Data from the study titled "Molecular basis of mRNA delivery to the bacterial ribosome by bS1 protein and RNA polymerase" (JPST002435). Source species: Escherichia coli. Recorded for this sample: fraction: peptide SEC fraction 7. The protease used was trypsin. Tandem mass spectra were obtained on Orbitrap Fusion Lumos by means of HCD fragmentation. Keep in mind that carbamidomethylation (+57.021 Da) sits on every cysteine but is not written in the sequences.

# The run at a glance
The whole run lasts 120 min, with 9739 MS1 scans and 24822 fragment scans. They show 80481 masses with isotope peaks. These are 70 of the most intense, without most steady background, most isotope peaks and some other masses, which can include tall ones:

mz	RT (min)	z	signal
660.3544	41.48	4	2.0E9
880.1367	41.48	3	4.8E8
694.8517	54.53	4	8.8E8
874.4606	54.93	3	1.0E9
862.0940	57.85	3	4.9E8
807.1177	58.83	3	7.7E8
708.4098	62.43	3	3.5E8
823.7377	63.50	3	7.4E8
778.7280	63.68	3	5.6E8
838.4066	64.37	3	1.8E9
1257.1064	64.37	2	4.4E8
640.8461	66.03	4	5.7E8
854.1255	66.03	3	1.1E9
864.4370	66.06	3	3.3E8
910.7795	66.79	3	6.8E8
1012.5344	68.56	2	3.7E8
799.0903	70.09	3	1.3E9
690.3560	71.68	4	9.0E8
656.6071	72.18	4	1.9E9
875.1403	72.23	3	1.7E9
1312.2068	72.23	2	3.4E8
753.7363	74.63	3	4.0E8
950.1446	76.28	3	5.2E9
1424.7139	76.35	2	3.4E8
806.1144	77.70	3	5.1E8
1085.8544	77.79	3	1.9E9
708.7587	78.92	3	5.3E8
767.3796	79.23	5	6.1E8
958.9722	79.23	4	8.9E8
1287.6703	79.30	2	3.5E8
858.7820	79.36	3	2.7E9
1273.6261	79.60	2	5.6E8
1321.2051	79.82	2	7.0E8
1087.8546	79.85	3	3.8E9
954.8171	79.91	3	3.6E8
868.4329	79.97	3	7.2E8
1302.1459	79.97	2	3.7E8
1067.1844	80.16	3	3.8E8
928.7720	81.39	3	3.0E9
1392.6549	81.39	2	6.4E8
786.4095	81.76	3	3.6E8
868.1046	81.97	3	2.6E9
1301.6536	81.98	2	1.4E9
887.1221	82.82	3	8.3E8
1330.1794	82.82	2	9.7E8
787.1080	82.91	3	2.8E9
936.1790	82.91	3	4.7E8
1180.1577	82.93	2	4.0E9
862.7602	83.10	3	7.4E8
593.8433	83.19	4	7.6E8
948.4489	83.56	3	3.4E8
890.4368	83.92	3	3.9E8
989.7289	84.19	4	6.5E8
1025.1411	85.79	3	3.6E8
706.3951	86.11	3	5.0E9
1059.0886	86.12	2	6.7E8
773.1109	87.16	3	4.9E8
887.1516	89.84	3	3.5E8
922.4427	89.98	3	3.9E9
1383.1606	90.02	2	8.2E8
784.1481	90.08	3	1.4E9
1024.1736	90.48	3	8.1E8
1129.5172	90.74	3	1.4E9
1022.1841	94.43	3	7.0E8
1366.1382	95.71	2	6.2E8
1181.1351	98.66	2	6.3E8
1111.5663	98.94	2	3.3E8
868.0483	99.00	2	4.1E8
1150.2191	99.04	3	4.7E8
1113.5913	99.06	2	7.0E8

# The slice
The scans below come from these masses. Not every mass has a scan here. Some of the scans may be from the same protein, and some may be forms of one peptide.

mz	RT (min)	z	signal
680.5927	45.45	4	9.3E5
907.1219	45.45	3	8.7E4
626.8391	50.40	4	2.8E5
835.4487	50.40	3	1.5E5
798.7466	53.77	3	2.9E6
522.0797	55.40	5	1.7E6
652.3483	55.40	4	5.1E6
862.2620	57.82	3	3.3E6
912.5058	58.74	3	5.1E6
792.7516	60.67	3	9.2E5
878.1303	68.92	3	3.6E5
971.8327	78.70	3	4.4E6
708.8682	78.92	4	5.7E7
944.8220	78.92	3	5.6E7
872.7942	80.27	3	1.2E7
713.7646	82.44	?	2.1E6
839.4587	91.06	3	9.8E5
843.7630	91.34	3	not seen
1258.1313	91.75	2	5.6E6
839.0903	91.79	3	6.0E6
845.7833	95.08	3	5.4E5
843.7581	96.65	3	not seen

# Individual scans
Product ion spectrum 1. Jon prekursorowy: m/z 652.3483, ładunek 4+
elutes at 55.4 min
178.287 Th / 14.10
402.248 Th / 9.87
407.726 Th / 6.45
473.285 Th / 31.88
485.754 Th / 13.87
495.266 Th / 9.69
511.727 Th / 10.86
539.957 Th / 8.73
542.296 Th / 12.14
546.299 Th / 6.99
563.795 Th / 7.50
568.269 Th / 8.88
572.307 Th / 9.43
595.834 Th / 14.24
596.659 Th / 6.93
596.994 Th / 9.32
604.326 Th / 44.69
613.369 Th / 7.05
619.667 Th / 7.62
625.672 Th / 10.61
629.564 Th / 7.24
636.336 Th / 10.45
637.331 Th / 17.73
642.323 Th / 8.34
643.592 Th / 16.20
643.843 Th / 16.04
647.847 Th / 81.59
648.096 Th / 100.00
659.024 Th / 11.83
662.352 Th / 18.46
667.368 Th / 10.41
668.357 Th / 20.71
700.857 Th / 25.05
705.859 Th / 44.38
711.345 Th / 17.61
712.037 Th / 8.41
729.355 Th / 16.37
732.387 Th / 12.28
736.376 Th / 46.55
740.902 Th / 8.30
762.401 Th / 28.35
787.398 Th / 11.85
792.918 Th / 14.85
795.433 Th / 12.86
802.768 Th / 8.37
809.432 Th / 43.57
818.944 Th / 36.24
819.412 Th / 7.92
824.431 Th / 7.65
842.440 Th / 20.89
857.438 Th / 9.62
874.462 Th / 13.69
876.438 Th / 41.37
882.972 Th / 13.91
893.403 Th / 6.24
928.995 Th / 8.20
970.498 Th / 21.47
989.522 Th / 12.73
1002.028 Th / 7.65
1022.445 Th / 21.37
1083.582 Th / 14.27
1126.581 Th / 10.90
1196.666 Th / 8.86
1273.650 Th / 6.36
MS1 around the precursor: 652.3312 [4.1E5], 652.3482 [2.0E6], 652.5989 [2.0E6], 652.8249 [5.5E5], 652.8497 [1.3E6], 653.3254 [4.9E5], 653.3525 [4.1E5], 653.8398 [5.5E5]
Shortlist:
1. EAGRLDSLQLLHFHLGSQMANIR | 0.99
What each peak is: 402.248 = y3 | 473.285 = y4 | 485.754 = b9(2+) | 495.266 = y9(2+) | 539.957 = b14(3+) | 542.296 = b10(2+) | 546.299 = y14(3+) | 563.795 = y10(2+) | 596.659 = b16(3+) | 596.994 = b16(3+) isotope | 604.326 = y5 | 625.672 = b17(3+) | 637.331 = y11(2+) | 642.323 = b6 | 647.847 = p-H2O(4+) | 648.096 = p-NH3(4+) | 667.368 = b12(2+) | 668.357 = b18(3+) | 705.859 = y12(2+) | 711.345 = b7-H2O | 712.037 = b19(3+) | 729.355 = b7 | 732.387 = y6 | 740.902 = b13(2+) | 762.401 = y13(2+) | 802.768 = y21(3+) | 809.432 = b14(2+) | 818.944 = y14(2+) | 819.412 = y7 | 824.431 = b8-H2O | 842.440 = b8 | 874.462 = y15-NH3(2+) | 876.438 = y8 | 882.972 = y15(2+) | 928.995 = b17-H2O(2+) | 970.498 = b9 | 989.522 = y9 | 1002.028 = b18(2+) | 1083.582 = b10 | 1126.581 = y10 | 1196.666 = b11 | 1273.650 = y11

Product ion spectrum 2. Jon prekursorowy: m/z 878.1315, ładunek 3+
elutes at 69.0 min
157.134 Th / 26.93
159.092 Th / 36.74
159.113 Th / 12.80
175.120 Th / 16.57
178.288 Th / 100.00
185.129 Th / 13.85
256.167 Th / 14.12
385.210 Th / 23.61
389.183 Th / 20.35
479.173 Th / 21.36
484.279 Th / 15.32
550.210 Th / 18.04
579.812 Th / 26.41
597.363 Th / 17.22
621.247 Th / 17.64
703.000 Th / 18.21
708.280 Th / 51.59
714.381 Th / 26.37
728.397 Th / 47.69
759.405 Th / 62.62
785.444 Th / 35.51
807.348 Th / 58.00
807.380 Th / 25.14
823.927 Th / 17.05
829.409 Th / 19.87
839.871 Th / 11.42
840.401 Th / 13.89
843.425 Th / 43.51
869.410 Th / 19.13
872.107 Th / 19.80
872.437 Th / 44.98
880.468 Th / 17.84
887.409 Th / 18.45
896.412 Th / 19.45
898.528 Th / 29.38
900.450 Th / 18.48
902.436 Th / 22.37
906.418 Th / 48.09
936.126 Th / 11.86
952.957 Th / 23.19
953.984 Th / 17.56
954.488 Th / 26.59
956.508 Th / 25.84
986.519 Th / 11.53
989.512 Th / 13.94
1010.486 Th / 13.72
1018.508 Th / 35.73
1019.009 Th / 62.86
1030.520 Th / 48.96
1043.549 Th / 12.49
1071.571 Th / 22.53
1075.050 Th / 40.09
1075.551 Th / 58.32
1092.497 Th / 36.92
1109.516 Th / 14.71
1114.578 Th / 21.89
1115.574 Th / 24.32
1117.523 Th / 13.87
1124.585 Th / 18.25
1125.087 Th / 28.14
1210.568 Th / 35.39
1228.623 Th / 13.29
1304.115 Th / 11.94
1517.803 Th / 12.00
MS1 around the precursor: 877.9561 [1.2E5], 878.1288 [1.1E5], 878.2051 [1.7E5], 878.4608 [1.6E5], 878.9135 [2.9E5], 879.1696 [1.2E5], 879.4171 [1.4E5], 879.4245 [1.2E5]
Shortlist:
1. LAAEVLEM[Oxidation]IEPYVKPGVSTGELDR | 0.90
What each peak is: 157.134 = a2 | 175.120 = y1 | 185.129 = b2 | 256.167 = b3 | 385.210 = b4 | 484.279 = b5 | 579.812 = y11(2+) | 597.363 = b6 | 759.405 = y14(2+) | 823.927 = y15(2+) | 880.468 = y16(2+) | 953.984 = y17(2+) | 954.488 = y17(2+) isotope | 986.519 = b9 | 1018.508 = y18(2+) | 1019.009 = y18(2+) isotope | 1030.520 = y10 | 1075.050 = y19(2+) | 1075.551 = y19(2+) isotope | 1115.574 = b10 | 1124.585 = y20(2+) | 1125.087 = y20(2+) isotope | 1517.803 = y14

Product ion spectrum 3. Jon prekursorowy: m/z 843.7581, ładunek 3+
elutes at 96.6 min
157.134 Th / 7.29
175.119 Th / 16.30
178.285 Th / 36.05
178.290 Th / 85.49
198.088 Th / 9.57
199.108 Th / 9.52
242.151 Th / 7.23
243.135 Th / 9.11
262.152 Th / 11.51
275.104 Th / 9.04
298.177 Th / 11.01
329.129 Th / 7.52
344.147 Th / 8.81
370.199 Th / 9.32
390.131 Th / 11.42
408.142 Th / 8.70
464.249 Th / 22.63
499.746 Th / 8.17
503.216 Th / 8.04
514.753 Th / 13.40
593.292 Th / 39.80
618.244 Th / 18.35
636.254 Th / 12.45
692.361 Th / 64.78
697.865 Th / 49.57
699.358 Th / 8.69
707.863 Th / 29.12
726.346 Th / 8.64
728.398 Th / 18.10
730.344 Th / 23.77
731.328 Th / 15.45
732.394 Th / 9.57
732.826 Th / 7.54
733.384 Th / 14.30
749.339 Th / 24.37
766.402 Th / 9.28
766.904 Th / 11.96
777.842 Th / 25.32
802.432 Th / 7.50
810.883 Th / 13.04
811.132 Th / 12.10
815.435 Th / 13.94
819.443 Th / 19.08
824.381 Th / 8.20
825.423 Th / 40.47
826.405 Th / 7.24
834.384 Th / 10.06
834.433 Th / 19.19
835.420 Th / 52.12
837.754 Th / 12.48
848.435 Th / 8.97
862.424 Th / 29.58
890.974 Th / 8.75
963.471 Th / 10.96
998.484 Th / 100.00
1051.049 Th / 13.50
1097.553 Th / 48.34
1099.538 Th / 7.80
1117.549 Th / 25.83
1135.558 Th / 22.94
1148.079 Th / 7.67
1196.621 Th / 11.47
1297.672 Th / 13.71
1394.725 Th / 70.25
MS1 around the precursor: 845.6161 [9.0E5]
Shortlist:
1. EYDLDLITTAPTVVYE[Methyl]VETTSR | 0.90
What each peak is: 175.119 = y1 | 199.108 = int PT | 243.135 = int E[Methyl]V | 262.152 = y2 | 275.104 = b2-H2O | 298.177 = int PTV | 344.147 = int DLD | 390.131 = b3-H2O | 408.142 = b3 | 464.249 = y4 | 499.746 = y8(2+) | 503.216 = b4-H2O | 593.292 = y5 | 618.244 = b5-H2O | 636.254 = b5 | 692.361 = y6 | 697.865 = y12(2+) | 731.328 = b6-H2O | 733.384 = y13(2+) | 749.339 = b6 | 825.423 = y15-H2O(2+) | 834.433 = y15(2+) | 835.420 = y7 | 837.754 = p-H2O(3+) | 862.424 = b7 | 890.974 = y16(2+) | 963.471 = b8 | 998.484 = y8 | 1097.553 = y9 | 1117.549 = b10-H2O | 1135.558 = b10 | 1196.621 = y10 | 1297.672 = y11 | 1394.725 = y12

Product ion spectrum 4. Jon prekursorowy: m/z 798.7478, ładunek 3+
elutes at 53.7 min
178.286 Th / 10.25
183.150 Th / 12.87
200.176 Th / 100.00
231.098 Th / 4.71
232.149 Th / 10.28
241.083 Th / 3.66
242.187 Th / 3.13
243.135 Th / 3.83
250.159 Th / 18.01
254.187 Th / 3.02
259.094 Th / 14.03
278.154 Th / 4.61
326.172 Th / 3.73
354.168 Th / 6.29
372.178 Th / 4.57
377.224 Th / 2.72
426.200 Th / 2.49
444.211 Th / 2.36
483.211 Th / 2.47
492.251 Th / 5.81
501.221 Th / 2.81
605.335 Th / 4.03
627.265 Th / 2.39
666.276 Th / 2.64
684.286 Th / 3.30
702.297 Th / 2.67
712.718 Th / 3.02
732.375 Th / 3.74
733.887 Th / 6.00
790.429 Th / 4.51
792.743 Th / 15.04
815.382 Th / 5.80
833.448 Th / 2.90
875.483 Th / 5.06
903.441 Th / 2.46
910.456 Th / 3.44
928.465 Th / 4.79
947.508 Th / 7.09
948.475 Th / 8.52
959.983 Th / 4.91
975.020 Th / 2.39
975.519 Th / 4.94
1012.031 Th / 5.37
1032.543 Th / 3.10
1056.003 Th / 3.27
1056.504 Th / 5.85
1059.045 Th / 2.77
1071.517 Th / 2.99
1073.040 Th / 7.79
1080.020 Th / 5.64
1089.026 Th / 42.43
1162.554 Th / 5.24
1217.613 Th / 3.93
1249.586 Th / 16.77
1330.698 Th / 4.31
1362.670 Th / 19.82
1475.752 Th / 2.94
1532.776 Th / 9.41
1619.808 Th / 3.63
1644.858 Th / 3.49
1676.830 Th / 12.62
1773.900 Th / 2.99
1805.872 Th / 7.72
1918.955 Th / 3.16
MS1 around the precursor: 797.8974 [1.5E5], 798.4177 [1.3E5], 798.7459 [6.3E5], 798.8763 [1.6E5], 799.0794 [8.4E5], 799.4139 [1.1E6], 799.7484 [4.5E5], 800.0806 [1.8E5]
Shortlist:
1. ETNVVLKPGMTFTIEPM[Oxidation]VNAGK with an M+2 precursor | 0.40
What each peak is: 231.098 = b2 | 426.200 = b4-H2O | 444.211 = b4 | 732.375 = y7 | 975.020 = y18(2+) | 975.519 = y18(2+) isotope | 1073.040 = y20-NH3(2+)

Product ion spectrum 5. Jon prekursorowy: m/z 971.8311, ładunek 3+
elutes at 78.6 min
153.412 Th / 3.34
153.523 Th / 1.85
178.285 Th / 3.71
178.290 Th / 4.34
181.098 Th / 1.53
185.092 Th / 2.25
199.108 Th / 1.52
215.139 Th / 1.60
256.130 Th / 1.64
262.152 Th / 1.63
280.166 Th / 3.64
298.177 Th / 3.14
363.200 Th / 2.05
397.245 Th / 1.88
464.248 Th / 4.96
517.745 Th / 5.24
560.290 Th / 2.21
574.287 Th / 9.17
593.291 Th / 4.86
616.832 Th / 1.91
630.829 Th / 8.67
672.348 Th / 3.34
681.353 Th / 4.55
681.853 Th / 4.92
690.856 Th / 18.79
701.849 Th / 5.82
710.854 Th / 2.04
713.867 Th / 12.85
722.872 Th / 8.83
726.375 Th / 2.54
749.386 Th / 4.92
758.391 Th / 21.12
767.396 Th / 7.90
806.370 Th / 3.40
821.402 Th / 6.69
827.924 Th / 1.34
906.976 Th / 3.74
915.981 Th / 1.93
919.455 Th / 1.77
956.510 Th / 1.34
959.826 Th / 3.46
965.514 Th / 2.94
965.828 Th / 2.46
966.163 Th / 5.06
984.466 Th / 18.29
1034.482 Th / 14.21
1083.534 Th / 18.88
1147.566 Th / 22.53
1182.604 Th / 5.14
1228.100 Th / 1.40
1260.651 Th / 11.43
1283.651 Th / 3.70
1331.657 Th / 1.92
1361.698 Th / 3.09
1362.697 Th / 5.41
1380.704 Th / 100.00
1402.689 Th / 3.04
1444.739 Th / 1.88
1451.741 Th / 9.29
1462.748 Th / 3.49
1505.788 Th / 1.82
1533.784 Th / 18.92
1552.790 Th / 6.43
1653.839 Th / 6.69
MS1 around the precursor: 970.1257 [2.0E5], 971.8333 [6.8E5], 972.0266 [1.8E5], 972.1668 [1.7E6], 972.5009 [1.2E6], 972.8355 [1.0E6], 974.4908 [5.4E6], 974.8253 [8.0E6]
Compared with scan 3, the neutral mass is about 384.22 Da heavier. The peaks in common include that scan's y2, y4 and y5.
Shortlist:
1. LEREYDLDLITTAPTVVYEVETTSR | 0.99
What each peak is: 181.098 = int PT-H2O | 199.108 = int PT | 215.139 = a2 | 256.130 = b4-NH3(2+) | 262.152 = y2 | 280.166 = int PTV-H2O | 298.177 = int PTV | 363.200 = y3 | 397.245 = int PTVV | 464.248 = y4 | 517.745 = b8(2+) | 574.287 = b9(2+) | 593.291 = y5 | 630.829 = b10(2+) | 672.348 = b11-H2O(2+) | 681.353 = b11(2+) | 681.853 = y12-H2O(2+) | 690.856 = y12(2+) | 722.872 = b12-H2O(2+) | 726.375 = y13(2+) | 758.391 = b13-H2O(2+) | 767.396 = b13(2+) | 806.370 = b6 | 821.402 = y7 | 906.976 = b16-H2O(2+) | 915.981 = b16(2+) | 919.455 = b7 | 956.510 = b17-H2O(2+) | 965.514 = b17(2+) | 965.828 = p-H2O(3+) | 966.163 = p-NH3(3+) | 984.466 = y8 | 1034.482 = b8 | 1083.534 = y9 | 1147.566 = b9 | 1182.604 = y10 | 1260.651 = b10 | 1283.651 = y11 | 1361.698 = b11 | 1362.697 = y12-H2O | 1380.704 = y12 | 1444.739 = b12-H2O | 1451.741 = y13 | 1462.748 = b12 | 1505.788 = a13 | 1533.784 = b13 | 1552.790 = y14 | 1653.839 = y15

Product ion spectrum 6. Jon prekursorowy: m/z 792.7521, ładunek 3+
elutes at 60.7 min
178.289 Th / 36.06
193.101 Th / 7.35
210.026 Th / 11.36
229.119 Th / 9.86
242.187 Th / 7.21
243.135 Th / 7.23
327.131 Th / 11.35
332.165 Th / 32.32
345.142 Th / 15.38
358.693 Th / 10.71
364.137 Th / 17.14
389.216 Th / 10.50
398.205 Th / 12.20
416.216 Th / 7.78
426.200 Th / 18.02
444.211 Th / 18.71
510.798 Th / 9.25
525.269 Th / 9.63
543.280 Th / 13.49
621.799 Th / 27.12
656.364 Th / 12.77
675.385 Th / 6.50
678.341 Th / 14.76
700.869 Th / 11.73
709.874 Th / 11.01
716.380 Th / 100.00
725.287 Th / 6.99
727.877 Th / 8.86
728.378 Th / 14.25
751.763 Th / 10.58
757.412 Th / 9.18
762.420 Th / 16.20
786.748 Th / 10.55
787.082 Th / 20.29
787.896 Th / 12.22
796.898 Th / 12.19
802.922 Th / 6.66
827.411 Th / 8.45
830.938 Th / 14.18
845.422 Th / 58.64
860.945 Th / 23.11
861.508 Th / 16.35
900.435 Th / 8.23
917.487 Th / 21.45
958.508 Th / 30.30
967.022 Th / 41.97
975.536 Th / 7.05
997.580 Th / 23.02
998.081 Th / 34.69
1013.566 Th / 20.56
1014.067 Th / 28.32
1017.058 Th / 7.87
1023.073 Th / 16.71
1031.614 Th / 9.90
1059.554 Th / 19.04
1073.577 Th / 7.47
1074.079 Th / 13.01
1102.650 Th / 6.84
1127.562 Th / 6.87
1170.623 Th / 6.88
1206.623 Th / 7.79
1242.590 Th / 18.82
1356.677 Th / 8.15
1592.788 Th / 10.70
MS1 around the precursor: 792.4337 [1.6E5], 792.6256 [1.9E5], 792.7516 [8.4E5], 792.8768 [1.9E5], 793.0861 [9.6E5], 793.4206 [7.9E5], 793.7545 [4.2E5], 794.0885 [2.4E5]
Shortlist:
1. ETNVVLKPGMTFTIEPMVNAGK | 0.99
What each peak is: 242.187 = int LK | 243.135 = int IE | 327.131 = b3-H2O | 345.142 = b3 | 358.693 = y7(2+) | 389.216 = y4 | 416.216 = a4 | 426.200 = b4-H2O | 444.211 = b4 | 525.269 = b5-H2O | 543.280 = b5 | 656.364 = b6 | 700.869 = b13-H2O(2+) | 709.874 = b13(2+) | 716.380 = y7 | 757.412 = b14-H2O(2+) | 786.748 = p-H2O(3+) | 787.082 = p-NH3(3+) | 787.896 = y15-H2O(2+) | 796.898 = y15(2+) | 827.411 = y8-H2O | 830.938 = b15(2+) | 845.422 = y8 | 860.945 = y16(2+) | 917.487 = y17(2+) | 958.508 = y9 | 967.022 = y18(2+) | 1059.554 = y10 | 1073.577 = y20(2+) | 1074.079 = y20(2+) isotope | 1170.623 = b11 | 1206.623 = y11 | 1592.788 = y15

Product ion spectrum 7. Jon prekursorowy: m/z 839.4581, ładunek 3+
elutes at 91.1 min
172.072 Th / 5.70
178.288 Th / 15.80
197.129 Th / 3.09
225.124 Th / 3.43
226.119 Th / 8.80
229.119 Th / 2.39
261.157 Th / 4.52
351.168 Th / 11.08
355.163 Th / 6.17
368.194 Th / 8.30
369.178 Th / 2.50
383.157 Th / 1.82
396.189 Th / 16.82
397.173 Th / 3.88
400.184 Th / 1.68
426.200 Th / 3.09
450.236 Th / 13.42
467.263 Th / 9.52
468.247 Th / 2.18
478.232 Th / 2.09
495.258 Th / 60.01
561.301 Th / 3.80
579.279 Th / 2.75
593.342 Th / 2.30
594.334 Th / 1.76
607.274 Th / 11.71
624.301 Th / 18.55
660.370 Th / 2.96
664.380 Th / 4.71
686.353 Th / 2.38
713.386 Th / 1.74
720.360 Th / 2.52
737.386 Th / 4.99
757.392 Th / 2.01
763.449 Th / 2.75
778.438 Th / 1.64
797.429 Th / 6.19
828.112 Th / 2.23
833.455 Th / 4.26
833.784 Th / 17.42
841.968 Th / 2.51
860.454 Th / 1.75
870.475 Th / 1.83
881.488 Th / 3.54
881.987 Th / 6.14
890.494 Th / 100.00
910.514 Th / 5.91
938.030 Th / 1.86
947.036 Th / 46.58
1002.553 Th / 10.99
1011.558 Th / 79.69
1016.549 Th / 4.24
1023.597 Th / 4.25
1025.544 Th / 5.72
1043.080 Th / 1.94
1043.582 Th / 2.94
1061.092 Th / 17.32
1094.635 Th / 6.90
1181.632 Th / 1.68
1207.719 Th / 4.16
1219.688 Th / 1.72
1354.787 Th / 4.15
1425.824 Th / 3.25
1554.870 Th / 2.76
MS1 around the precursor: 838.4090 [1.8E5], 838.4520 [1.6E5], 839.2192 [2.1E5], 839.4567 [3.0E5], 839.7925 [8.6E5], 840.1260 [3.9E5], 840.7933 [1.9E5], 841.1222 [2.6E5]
Shortlist:
1. [Gln->pyro-Glu]-QIGNVELPQEAFLAILHVGKDNK | 0.99
What each peak is: 172.072 = int GN | 197.129 = a2 | 225.124 = b2 | 226.119 = int PQ | 229.119 = int VE | 261.157 = y2 | 355.163 = int PQE | 368.194 = a4 | 396.189 = b4 | 400.184 = int GNVE | 426.200 = int PQEA | 467.263 = a5 | 468.247 = int ELPQ | 478.232 = b5-NH3 | 495.258 = b5 | 561.301 = y5 | 607.274 = b6-NH3 | 624.301 = b6 | 660.370 = y6 | 686.353 = int PQEAFL | 720.360 = b7-NH3 | 737.386 = b7 | 797.429 = y7 | 833.455 = p-H2O(3+) | 833.784 = p-NH3(3+) | 841.968 = y15(2+) | 881.488 = y16-H2O(2+) | 881.987 = y16-NH3(2+) | 890.494 = y16(2+) | 910.514 = y8 | 938.030 = y17-H2O(2+) | 947.036 = y17(2+) | 1002.553 = y18-H2O(2+) | 1011.558 = y18(2+) | 1023.597 = y9 | 1061.092 = y19(2+) | 1094.635 = y10 | 1207.719 = y11 | 1354.787 = y12 | 1425.824 = y13 | 1554.870 = y14
Probably mixed in: DKQDLIFGCEQGVDFVAASFIR (3+, m/z 839.08): 593.342 = y5 | 664.380 = y6 | 713.386 = b6 | 763.449 = y7 | 860.454 = b7 | 1025.544 = y9 | 1181.632 = y11

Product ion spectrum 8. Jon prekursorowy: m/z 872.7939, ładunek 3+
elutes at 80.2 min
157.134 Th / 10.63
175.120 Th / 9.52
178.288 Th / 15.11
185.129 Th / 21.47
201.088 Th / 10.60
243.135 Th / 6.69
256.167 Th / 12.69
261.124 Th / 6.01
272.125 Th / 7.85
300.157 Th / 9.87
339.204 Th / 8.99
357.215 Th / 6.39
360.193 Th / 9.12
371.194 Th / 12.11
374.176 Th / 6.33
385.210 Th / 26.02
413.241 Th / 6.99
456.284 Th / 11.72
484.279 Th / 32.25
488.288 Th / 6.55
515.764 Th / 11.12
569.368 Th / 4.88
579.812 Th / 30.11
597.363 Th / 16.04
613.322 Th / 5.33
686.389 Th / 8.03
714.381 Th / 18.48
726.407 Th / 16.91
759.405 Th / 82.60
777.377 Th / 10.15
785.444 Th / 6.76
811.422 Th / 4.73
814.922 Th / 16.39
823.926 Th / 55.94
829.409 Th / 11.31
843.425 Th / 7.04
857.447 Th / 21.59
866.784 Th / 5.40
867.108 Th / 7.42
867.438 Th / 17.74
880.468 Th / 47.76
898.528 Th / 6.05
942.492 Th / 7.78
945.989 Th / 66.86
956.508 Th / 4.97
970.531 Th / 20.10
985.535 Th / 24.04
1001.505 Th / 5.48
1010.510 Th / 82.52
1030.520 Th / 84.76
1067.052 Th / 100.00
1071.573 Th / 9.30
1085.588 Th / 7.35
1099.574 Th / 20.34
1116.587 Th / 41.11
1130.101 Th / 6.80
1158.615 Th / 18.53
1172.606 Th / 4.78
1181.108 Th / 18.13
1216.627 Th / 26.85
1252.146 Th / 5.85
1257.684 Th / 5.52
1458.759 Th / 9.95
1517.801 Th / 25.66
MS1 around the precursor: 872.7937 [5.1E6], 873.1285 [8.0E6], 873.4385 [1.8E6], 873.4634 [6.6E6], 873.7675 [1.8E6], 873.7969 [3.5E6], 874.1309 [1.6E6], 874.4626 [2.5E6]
Relative to scan 2, this peptide measures about 16.01 Da lighter. Shared peaks include scan 2's b6, y1, y10, y11(2+), y14, y14(2+), y15(2+) and y16(2+). Moved by the same mass, divided by the ion's charge: that scan's b10 to 1099.574, y17(2+) to 945.989, y18(2+) to 1010.510, y19(2+) to 1067.052, y20(2+) to 1116.587.
Shortlist:
1. LAAEVLEMIEPYVKPGVSTGELDR | 0.99
What each peak is: 157.134 = a2 | 175.120 = y1 | 185.129 = b2 | 201.088 = int AE | 243.135 = int LE | 256.167 = b3 | 261.124 = int PY | 272.125 = int AAE | 300.157 = int AEV | 357.215 = a4 | 360.193 = int PYV | 371.194 = int AAEV | 374.176 = int LEM | 385.210 = b4 | 413.241 = int AEVL | 456.284 = a5 | 484.279 = b5 | 488.288 = int PYVK | 515.764 = y10(2+) | 569.368 = a6 | 579.812 = y11(2+) | 597.363 = b6 | 726.407 = b7 | 759.405 = y14(2+) | 777.377 = y7 | 811.422 = y22(3+) | 814.922 = y15-H2O(2+) | 823.926 = y15(2+) | 857.447 = b8 | 866.784 = p-H2O(3+) | 880.468 = y16(2+) | 945.989 = y17(2+) | 970.531 = b9 | 1001.505 = y18-H2O(2+) | 1010.510 = y18(2+) | 1030.520 = y10 | 1067.052 = y19(2+) | 1071.573 = a10 | 1099.574 = b10 | 1116.587 = y20(2+) | 1158.615 = y11 | 1172.606 = y21-NH3(2+) | 1181.108 = y21(2+) | 1216.627 = y22(2+) | 1252.146 = y23(2+) | 1257.684 = y12 | 1458.759 = b13 | 1517.801 = y14

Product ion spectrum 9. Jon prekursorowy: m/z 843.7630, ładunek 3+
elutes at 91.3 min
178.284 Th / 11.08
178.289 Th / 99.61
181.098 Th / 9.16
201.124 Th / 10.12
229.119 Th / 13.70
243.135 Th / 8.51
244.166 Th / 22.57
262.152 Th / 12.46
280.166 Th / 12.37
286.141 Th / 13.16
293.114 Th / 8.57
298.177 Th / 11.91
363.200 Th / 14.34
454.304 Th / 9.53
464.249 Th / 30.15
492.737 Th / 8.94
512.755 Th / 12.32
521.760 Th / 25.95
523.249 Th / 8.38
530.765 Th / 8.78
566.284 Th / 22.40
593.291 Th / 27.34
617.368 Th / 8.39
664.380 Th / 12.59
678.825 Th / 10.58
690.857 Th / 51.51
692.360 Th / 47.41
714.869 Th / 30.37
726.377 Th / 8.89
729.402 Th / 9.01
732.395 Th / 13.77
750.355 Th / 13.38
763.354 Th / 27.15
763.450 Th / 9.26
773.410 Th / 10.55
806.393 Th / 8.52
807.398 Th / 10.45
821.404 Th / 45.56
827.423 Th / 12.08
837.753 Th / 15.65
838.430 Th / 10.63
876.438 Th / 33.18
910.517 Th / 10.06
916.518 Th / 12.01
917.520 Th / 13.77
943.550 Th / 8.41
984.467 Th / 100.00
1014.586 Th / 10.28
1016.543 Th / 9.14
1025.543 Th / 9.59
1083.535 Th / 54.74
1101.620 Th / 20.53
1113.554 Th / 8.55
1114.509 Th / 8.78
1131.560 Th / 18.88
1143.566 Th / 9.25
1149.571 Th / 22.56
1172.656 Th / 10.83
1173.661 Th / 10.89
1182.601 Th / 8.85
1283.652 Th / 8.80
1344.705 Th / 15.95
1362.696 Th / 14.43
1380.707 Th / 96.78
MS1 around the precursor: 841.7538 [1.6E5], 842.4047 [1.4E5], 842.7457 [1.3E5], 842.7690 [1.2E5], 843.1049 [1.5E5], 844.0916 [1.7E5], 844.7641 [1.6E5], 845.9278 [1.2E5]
Shortlist: none found

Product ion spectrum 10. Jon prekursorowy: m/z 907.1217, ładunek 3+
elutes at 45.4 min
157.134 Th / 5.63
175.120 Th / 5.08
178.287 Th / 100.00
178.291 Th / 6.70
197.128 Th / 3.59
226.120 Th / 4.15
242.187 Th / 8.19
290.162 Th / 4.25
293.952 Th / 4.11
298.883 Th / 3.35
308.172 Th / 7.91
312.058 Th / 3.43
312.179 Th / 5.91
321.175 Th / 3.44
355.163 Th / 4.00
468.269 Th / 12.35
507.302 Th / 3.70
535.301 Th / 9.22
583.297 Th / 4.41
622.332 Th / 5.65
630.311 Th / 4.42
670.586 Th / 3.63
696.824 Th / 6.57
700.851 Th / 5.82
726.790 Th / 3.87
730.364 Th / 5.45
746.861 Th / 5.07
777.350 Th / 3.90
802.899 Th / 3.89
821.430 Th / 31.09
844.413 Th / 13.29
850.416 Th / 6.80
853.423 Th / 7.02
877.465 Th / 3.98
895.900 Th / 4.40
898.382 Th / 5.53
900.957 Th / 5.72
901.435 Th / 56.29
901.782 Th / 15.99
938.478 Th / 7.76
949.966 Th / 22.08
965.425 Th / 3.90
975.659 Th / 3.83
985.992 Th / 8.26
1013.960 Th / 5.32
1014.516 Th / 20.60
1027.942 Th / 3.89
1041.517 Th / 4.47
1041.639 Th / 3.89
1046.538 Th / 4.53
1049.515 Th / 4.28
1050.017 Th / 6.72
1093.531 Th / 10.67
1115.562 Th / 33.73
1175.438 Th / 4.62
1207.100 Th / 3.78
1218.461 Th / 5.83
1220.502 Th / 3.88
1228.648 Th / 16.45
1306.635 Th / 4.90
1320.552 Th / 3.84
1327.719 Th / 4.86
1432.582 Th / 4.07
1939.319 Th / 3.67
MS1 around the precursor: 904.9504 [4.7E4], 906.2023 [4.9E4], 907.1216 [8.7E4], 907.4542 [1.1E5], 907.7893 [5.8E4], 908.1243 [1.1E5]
Shortlist:
1. GIHNLSQAPQEGCVLTIGNFDGVHR | 0.99
What each peak is: 175.120 = y1 | 226.120 = int PQ | 290.162 = b3-H2O | 308.172 = b3 | 312.179 = y2 | 355.163 = int PQE | 468.269 = y4 | 507.302 = a5 | 535.301 = b5 | 583.297 = y5 | 622.332 = b6 | 696.824 = b13(2+) | 730.364 = y6 | 802.899 = b15(2+) | 821.430 = b8 | 844.413 = y7 | 850.416 = y23(3+) | 853.423 = b16(2+) | 900.957 = b17-H2O(2+) | 901.435 = y8 | 938.478 = b18(2+) | 949.966 = y17(2+) | 1014.516 = y9 | 1046.538 = b10 | 1049.515 = y19(2+) | 1050.017 = y19(2+) isotope | 1115.562 = y10 | 1228.648 = y11 | 1327.719 = y12

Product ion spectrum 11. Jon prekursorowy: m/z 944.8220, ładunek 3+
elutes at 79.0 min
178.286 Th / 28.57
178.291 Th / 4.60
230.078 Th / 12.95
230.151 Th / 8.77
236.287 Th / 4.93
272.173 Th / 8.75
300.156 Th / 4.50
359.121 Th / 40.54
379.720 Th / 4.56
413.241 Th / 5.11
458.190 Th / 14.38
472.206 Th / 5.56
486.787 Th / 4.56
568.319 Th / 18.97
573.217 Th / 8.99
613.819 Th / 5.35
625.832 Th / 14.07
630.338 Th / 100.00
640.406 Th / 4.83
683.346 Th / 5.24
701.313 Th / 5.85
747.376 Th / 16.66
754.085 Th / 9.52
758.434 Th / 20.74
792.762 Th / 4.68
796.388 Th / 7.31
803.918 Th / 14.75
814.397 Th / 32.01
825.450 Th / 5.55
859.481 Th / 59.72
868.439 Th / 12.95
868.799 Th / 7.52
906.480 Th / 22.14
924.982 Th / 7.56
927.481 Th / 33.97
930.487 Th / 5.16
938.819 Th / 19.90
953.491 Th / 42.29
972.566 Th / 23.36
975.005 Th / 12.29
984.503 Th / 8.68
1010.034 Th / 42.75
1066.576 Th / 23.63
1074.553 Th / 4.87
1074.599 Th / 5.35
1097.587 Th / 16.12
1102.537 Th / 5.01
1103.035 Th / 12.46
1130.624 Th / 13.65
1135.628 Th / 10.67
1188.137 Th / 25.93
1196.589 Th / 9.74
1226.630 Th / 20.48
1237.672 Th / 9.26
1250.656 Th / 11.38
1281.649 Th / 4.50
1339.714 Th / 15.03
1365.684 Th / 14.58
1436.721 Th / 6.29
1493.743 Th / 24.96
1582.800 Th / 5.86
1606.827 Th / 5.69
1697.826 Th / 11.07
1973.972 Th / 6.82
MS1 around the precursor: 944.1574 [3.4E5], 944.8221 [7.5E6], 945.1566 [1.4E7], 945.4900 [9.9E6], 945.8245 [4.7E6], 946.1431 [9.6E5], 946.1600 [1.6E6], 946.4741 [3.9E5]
Shortlist:
1. DNEVDKILGLEIGADDYITKPFNPR | 0.99
What each peak is: 230.078 = b2 | 230.151 = int TK | 272.173 = y2 | 300.156 = int GLE | 359.121 = b3 | 379.720 = y6(2+) | 413.241 = int LGLE | 458.190 = b4 | 486.787 = y8(2+) | 568.319 = y9(2+) | 573.217 = b5 | 613.819 = b11(2+) | 625.832 = y10(2+) | 630.338 = y5 | 683.346 = y11(2+) | 701.313 = b6 | 747.376 = y13(2+) | 758.434 = y6 | 796.388 = b7-H2O | 803.918 = y14(2+) | 814.397 = b7 | 825.450 = y22(3+) | 859.481 = y7 | 868.439 = y15(2+) | 906.480 = y24(3+) | 924.982 = y16(2+) | 927.481 = b8 | 938.819 = p-H2O(3+) | 953.491 = y17(2+) | 972.566 = y8 | 984.503 = b9 | 1010.034 = y18(2+) | 1066.576 = y19(2+) | 1097.587 = b10 | 1130.624 = y20(2+) | 1135.628 = y9 | 1188.137 = y21(2+) | 1226.630 = b11 | 1237.672 = y22(2+) | 1250.656 = y10 | 1339.714 = b12 | 1365.684 = y11 | 1436.721 = y12 | 1493.743 = y13 | 1582.800 = b15 | 1606.827 = y14 | 1697.826 = b16 | 1973.972 = b18

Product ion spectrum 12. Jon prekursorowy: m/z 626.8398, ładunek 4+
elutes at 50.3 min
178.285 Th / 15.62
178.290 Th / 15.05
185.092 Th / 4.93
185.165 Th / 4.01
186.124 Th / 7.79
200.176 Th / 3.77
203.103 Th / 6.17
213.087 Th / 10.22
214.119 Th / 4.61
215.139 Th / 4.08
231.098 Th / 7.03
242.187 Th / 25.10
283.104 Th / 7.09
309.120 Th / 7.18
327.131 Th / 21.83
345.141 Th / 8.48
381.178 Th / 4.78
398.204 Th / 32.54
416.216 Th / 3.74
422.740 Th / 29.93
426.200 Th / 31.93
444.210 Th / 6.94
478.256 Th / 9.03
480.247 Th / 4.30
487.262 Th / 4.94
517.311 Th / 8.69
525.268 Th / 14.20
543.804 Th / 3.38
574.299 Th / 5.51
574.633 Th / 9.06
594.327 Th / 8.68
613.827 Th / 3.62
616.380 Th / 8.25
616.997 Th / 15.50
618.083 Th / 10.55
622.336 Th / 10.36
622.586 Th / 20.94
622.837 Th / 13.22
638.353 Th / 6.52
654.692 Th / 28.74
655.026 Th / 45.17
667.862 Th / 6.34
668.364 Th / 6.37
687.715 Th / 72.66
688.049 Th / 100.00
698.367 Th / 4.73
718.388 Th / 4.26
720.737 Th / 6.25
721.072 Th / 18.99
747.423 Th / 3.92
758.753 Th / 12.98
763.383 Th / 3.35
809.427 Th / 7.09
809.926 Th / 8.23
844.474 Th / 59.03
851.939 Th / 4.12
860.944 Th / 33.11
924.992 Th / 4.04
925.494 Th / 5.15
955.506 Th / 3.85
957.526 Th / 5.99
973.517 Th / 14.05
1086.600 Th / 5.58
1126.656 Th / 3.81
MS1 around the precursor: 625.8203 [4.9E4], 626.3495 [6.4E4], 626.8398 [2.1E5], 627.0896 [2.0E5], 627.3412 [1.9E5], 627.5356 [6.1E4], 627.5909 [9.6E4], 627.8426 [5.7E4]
Relative to scan 6, this peptide measures about 128.10 Da heavier. Recurring here: scan 6's b3 and b4. Moved by the same mass, divided by the ion's charge: scan 6's y4 to 517.311 (y5 here), y7 to 844.474 (y8 here), y7(2+) to 422.740 (y8(2+) here), y8 to 973.517 (y9 here), y9 to 1086.600 (y10 here).
Shortlist:
1. ETNVVLKPGMTFTIEPMVNAGKK | 0.99
What each peak is: 186.124 = int GK | 203.103 = a2 | 213.087 = b2-H2O | 214.119 = int NV | 215.139 = int TI | 231.098 = b2 | 242.187 = int LK | 327.131 = b3-H2O | 345.141 = b3 | 416.216 = a4 | 422.740 = y8(2+) | 426.200 = b4-H2O | 444.210 = b4 | 478.256 = y9-H2O(2+) | 487.262 = y9(2+) | 517.311 = y5 | 525.268 = b5-H2O | 543.804 = y10(2+) | 574.299 = y16(3+) | 574.633 = y16(3+) isotope | 594.327 = y11(2+) | 616.380 = y6 | 616.997 = y17(3+) | 622.336 = p-H2O(4+) | 622.586 = p-NH3(4+) | 622.837 = p-NH3(4+) isotope | 638.353 = b6-H2O | 654.692 = y18(3+) | 655.026 = y18(3+) isotope | 667.862 = y12(2+) | 668.364 = y12(2+) isotope | 687.715 = y19(3+) | 688.049 = y19(3+) isotope | 718.388 = y13(2+) | 720.737 = y20(3+) | 747.423 = y7 | 758.753 = y21(3+) | 844.474 = y8 | 851.939 = y16-H2O(2+) | 860.944 = y16(2+) | 924.992 = y17(2+) | 925.494 = y17(2+) isotope | 955.506 = y9-H2O | 973.517 = y9 | 1086.600 = y10

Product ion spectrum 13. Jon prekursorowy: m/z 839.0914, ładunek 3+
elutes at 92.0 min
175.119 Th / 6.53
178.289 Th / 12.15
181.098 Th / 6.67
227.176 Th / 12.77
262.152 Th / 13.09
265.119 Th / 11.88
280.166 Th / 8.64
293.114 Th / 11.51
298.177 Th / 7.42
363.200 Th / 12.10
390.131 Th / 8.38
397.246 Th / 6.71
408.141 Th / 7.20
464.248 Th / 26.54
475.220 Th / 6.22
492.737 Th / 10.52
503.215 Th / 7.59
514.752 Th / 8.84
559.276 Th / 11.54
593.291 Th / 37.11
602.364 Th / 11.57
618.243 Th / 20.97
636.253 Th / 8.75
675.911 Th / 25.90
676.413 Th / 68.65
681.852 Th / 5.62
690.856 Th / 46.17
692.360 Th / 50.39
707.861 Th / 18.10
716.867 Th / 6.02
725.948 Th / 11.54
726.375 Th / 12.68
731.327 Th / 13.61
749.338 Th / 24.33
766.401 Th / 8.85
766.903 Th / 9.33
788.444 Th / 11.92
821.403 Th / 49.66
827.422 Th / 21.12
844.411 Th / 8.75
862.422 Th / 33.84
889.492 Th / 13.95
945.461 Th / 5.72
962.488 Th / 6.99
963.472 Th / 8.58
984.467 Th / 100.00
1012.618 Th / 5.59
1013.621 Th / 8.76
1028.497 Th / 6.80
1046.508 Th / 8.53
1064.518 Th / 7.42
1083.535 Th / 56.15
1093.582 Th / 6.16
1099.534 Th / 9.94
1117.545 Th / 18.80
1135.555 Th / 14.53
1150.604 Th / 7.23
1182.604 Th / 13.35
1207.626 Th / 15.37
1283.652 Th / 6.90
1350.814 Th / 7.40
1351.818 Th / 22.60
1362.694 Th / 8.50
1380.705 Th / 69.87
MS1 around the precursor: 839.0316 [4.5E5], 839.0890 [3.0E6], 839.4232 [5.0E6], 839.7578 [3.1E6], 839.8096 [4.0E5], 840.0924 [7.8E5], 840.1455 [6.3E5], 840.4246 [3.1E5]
Against scan 3, this peptide measures about 14.00 Da lighter. The peaks in common include scan 3's b7, b8, b10, y1, y2, y4, y5 and y6. Shifted by that mass, divided by the ion's charge: that scan's y7 to 821.403, y8 to 984.467, y8(2+) to 492.737, y9 to 1083.535, y10 to 1182.604.
Shortlist:
1. EYDLDLITTAPTVVYEVETTSR | 0.99
What each peak is: 175.119 = y1 | 227.176 = int LI | 262.152 = y2 | 265.119 = a2 | 280.166 = int PTV-H2O | 293.114 = b2 | 298.177 = int PTV | 363.200 = y3 | 390.131 = b3-H2O | 397.246 = int PTVV | 408.141 = b3 | 464.248 = y4 | 492.737 = y8(2+) | 503.215 = b4-H2O | 593.291 = y5 | 618.243 = b5-H2O | 636.253 = b5 | 681.852 = y12-H2O(2+) | 690.856 = y12(2+) | 692.360 = y6 | 726.375 = y13(2+) | 731.327 = b6-H2O | 749.338 = b6 | 821.403 = y7 | 827.422 = y15(2+) | 844.411 = b7-H2O | 862.422 = b7 | 945.461 = b8-H2O | 963.472 = b8 | 984.467 = y8 | 1046.508 = b9-H2O | 1064.518 = b9 | 1083.535 = y9 | 1117.545 = b10-H2O | 1135.555 = b10 | 1182.604 = y10 | 1283.652 = y11 | 1362.694 = y12-H2O | 1380.705 = y12
Probably mixed in: IKPGQLVLLEAFGGGFTWGSALVR (3+, m/z 839.48): 602.364 = y6 | 788.444 = y7 | 889.492 = y8 | 1093.582 = y10 | 1150.604 = y11 | 1207.626 = y12

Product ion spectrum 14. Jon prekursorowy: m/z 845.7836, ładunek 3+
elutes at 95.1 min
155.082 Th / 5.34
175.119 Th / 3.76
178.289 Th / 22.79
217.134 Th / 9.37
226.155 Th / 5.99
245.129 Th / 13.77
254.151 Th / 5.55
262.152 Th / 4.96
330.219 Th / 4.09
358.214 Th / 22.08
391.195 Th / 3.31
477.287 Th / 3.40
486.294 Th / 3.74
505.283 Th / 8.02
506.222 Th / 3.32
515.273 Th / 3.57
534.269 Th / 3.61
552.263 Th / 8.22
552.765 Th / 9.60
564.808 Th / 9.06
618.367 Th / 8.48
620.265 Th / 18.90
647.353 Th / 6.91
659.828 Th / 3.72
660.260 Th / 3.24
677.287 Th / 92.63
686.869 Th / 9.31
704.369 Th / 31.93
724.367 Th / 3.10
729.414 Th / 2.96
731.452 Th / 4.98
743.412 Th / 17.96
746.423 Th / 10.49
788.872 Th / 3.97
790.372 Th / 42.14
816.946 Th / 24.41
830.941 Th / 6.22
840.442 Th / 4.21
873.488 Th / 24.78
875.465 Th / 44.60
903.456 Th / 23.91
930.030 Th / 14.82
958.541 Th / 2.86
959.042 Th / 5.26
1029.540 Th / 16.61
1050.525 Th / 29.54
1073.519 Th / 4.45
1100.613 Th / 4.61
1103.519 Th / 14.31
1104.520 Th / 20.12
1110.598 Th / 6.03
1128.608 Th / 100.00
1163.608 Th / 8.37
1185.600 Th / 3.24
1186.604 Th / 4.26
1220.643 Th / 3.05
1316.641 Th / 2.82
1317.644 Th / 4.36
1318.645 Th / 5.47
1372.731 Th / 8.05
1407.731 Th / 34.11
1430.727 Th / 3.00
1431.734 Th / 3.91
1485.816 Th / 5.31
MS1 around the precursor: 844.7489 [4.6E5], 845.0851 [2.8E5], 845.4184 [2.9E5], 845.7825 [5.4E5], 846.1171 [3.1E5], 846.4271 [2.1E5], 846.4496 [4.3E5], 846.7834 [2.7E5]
Shortlist:
1. HGPLEIVEPGVPFLFLLGNDESR | 0.99
What each peak is: 155.082 = int GP | 175.119 = y1 | 217.134 = int PF-CO | 245.129 = int PF | 254.151 = int PGV | 262.152 = y2 | 358.214 = int PFL | 391.195 = y3 | 505.283 = int PFLF | 506.222 = y4 | 515.273 = b10(2+) | 534.269 = b5 | 564.808 = b11(2+) | 618.367 = int PFLFL | 620.265 = y5 | 647.353 = b6 | 660.260 = y6-NH3 | 677.287 = y6 | 686.869 = b13(2+) | 704.369 = y12(2+) | 731.452 = int PFLFLL | 743.412 = b14(2+) | 746.423 = b7 | 790.372 = y7 | 816.946 = b15(2+) | 830.941 = y15(2+) | 873.488 = b16(2+) | 875.465 = b8 | 903.456 = y8 | 930.030 = b17(2+) | 958.541 = b18(2+) | 959.042 = b18(2+) isotope | 1029.540 = b10 | 1050.525 = y9 | 1100.613 = a11 | 1110.598 = b11-H2O | 1128.608 = b11 | 1163.608 = y10 | 1372.731 = b13 | 1407.731 = y12 | 1485.816 = b14

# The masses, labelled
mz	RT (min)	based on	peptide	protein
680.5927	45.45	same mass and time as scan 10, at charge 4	GIHNLSQAPQEGCVLTIGNFDGVHR	ribF
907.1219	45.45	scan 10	GIHNLSQAPQEGCVLTIGNFDGVHR	ribF
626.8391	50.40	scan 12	ETNVVLKPGMTFTIEPMVNAGKK	map
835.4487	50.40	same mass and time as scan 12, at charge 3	ETNVVLKPGMTFTIEPMVNAGKK	map
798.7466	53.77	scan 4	ETNVVLKPGMTFTIEPM[Oxidation]VNAGK with an M+2 precursor (only a guess)	map, if the peptide is right
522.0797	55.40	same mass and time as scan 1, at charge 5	EAGRLDSLQLLHFHLGSQMANIR	speA
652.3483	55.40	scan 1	EAGRLDSLQLLHFHLGSQMANIR	speA
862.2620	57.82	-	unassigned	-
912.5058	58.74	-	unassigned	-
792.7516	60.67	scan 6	ETNVVLKPGMTFTIEPMVNAGK	map
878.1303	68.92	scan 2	LAAEVLEM[Oxidation]IEPYVKPGVSTGELDR	map
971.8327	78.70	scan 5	LEREYDLDLITTAPTVVYEVETTSR	lepA
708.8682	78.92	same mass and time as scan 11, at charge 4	DNEVDKILGLEIGADDYITKPFNPR	arcA
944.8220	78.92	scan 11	DNEVDKILGLEIGADDYITKPFNPR	arcA
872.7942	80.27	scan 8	LAAEVLEMIEPYVKPGVSTGELDR	map
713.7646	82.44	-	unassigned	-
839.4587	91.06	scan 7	[Gln->pyro-Glu]-QIGNVELPQEAFLAILHVGKDNK	lepA
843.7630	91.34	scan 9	unassigned	-
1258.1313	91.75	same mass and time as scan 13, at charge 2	EYDLDLITTAPTVVYEVETTSR	lepA
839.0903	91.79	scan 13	EYDLDLITTAPTVVYEVETTSR	lepA
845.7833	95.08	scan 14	HGPLEIVEPGVPFLFLLGNDESR	frlB
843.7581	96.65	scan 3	EYDLDLITTAPTVVYE[Methyl]VETTSR	lepA

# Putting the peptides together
- Scans 2, 6, 8 and 12: 3 peptides of Methionine aminopeptidase (map, P0AE20). These scans cover residues 20-43 and 190-212 of its 264 residues. Scan 4 may belong here too.
- Scans 3, 5, 7 and 13: 3 peptides of Elongation factor 4 (lepA, P60787). These scans cover residues 355-379 and 577-599 of its 599 residues.